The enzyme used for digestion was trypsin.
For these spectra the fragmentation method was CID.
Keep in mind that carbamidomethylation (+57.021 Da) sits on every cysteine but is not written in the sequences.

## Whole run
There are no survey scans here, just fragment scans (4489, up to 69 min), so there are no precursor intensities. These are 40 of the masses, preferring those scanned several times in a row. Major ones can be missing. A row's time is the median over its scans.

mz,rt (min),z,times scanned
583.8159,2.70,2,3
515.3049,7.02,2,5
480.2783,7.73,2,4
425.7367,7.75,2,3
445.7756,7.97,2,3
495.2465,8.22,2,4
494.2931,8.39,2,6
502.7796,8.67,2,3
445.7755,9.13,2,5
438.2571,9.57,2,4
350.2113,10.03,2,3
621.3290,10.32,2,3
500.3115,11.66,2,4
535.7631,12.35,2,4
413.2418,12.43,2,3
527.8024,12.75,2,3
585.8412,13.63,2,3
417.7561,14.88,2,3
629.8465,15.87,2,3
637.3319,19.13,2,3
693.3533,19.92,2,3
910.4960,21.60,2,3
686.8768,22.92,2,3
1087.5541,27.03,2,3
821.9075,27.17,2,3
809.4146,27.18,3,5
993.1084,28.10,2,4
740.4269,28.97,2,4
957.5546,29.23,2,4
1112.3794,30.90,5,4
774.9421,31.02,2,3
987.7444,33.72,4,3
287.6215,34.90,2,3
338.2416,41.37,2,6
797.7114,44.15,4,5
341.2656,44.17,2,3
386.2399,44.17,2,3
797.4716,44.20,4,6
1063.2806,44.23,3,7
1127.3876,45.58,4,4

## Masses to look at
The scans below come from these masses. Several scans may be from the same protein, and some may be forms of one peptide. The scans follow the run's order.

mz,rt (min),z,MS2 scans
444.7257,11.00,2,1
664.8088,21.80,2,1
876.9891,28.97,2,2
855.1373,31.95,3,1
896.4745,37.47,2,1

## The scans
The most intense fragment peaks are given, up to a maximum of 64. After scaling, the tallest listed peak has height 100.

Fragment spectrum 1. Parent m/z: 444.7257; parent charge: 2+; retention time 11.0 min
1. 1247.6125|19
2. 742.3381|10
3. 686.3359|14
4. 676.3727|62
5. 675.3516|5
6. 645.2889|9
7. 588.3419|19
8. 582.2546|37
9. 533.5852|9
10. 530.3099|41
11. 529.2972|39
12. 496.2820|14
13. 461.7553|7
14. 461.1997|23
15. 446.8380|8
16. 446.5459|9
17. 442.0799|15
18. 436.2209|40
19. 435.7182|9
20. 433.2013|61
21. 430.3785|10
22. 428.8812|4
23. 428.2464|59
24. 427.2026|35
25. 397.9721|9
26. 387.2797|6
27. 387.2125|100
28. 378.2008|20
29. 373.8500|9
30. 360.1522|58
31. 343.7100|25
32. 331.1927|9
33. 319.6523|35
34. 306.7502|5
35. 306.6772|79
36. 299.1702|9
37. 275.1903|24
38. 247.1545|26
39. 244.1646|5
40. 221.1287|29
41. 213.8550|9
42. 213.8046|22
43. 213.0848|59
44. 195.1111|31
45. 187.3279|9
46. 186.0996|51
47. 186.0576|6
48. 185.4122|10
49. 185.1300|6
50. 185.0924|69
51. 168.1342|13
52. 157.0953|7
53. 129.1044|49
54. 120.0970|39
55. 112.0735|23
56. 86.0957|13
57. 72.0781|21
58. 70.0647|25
Sequences that fit: {"DPFTPSPK": 0.99}
Peak assignments: 387.2125 y7^2 | 185.0924 a2 | 676.3727 y6 | 428.2464 y4 | 213.0848 b2 | 360.1522 b3 | 436.2209 precursor-NH3^2 | 529.2972 y5 | 70.0647 immonium P | 461.1997 b4 | 378.2008 y7-H2O^2 | 742.3381 b7 | 331.1927 y3 | 645.2889 b6 | 435.7182 precursor-H2O^2 | 244.1646 y2

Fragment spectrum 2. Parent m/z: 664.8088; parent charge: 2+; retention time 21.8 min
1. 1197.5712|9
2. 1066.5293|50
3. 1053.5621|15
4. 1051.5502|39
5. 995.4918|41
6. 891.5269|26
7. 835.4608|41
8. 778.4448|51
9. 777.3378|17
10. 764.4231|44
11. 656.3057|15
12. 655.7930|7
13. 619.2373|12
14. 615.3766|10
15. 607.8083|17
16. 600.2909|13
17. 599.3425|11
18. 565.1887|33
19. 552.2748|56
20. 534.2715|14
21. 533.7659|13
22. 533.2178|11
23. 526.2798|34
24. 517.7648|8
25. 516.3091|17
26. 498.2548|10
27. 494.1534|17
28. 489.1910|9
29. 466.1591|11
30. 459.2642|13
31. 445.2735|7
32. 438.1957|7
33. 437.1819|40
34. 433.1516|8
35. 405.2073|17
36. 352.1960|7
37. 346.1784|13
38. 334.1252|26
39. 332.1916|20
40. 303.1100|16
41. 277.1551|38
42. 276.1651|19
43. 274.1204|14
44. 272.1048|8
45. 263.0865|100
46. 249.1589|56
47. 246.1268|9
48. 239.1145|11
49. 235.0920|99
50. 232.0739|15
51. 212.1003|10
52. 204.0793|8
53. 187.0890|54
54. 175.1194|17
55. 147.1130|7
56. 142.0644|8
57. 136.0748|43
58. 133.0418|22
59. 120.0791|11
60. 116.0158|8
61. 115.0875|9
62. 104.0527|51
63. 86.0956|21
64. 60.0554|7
Sequences that fit: {"MMACAVIFETR": 0.99}
Peak assignments: 263.0865 b2 | 235.0920 a2 | 552.2748 y4 | 104.0527 immonium M | 1066.5293 y9 | 764.4231 y6 | 995.4918 y8 | 835.4608 y7 | 565.1887 b5 | 334.1252 b3 | 133.0418 immonium C(cam) | 86.0956 immonium L/I | 276.1651 y2 | 405.2073 y3 | 777.3378 b7 | 175.1194 y1 | 494.1534 b4 | 303.1100 int(ACA) | 232.0739 int(AC) | 534.2715 y4-H2O | 533.7659 y9^2 | 120.0791 immonium F | 466.1591 a4 | 498.2548 y8^2 | 1197.5712 y10 | 204.0793 int(AC-CO)

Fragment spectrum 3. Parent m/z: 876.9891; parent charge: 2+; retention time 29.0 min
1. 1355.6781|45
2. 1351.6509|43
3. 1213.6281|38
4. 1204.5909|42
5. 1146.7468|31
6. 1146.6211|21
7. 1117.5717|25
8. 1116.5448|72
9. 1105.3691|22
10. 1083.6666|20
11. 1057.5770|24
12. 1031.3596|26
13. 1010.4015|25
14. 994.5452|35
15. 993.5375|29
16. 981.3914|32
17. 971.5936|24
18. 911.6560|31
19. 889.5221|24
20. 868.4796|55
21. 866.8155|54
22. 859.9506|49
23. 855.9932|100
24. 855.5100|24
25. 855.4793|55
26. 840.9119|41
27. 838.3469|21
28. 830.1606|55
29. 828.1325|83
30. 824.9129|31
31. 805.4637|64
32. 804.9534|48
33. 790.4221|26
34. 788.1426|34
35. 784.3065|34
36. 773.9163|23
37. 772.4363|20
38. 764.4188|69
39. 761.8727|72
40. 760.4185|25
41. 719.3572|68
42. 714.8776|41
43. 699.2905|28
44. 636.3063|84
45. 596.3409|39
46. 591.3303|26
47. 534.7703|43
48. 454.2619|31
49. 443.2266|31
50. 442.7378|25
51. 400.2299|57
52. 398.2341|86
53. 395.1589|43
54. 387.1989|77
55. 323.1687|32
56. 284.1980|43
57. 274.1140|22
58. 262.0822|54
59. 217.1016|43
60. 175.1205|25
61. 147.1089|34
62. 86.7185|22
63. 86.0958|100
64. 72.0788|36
Sequences that fit: unassigned

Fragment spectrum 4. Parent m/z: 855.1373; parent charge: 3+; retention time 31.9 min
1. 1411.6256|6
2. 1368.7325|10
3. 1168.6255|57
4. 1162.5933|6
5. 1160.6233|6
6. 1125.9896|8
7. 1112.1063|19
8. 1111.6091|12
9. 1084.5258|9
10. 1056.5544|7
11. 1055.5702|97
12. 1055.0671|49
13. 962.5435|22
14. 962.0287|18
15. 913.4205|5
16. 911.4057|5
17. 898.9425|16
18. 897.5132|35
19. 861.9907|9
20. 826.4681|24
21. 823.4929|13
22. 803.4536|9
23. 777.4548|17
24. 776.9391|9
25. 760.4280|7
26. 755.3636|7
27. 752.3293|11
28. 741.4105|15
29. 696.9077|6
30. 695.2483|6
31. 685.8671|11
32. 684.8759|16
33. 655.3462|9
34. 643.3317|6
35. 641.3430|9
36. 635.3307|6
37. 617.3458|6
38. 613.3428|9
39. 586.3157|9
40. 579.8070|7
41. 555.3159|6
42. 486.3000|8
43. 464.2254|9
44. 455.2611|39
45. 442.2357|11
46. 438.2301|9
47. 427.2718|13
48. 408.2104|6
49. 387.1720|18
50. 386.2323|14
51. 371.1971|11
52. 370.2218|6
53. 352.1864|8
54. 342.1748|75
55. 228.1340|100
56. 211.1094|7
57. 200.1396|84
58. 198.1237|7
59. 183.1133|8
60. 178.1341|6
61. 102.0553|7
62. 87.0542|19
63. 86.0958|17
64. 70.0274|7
Sequences that fit: {"NLNIWEAAVALPLAFHSVMPNKK": 0.90}
Peak assignments: 228.1340 b2 | 1055.5702 y19^2 M+1 | 200.1396 a2 | 342.1748 b3 | 1168.6255 y21^2 | 1055.0671 y19^2 | 455.2611 b4 | 897.5132 y17^2 | 826.4681 y15^2 | 1112.1063 y20^2 M+1 | 87.0542 a1 | 962.0287 y18^2 | 86.0958 immonium L/I | 684.8759 y12^2 | 741.4105 y13^2 | 1111.6091 y20^2 | 1368.7325 y12 | 641.3430 b5 | 613.3428 a5 | 861.9907 y16^2 | 803.4536 y7 | 438.2301 b4-NH3 | 776.9391 y14^2 | 486.3000 y4 | 579.8070 y10^2 | 102.0553 immonium E | 211.1094 b2-NH3 | 617.3458 y5

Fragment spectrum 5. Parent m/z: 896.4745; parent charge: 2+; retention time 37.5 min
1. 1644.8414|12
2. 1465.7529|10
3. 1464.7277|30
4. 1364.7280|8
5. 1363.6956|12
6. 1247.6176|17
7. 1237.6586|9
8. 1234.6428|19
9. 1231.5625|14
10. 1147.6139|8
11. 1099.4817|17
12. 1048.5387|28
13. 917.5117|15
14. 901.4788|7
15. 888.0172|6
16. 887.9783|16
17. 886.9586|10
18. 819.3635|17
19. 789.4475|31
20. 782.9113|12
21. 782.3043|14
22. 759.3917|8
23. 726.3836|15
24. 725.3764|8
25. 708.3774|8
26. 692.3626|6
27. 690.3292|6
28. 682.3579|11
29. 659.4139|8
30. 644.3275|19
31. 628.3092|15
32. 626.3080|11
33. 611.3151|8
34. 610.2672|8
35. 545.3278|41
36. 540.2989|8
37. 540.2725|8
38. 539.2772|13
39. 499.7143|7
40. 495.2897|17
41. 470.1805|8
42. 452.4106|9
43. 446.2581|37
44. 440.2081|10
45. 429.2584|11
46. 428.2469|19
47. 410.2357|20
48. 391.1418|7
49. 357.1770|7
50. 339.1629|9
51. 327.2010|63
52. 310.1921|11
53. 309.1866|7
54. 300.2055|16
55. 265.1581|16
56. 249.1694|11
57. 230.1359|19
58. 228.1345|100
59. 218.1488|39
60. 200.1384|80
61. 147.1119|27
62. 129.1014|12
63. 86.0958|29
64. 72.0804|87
Sequences that fit: not identified

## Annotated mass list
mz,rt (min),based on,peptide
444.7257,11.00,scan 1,DPFTPSPK
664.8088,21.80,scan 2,MMACAVIFETR
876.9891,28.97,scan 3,unlabelled
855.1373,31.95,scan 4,NLNIWEAAVALPLAFHSVMPNKK
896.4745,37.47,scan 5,unlabelled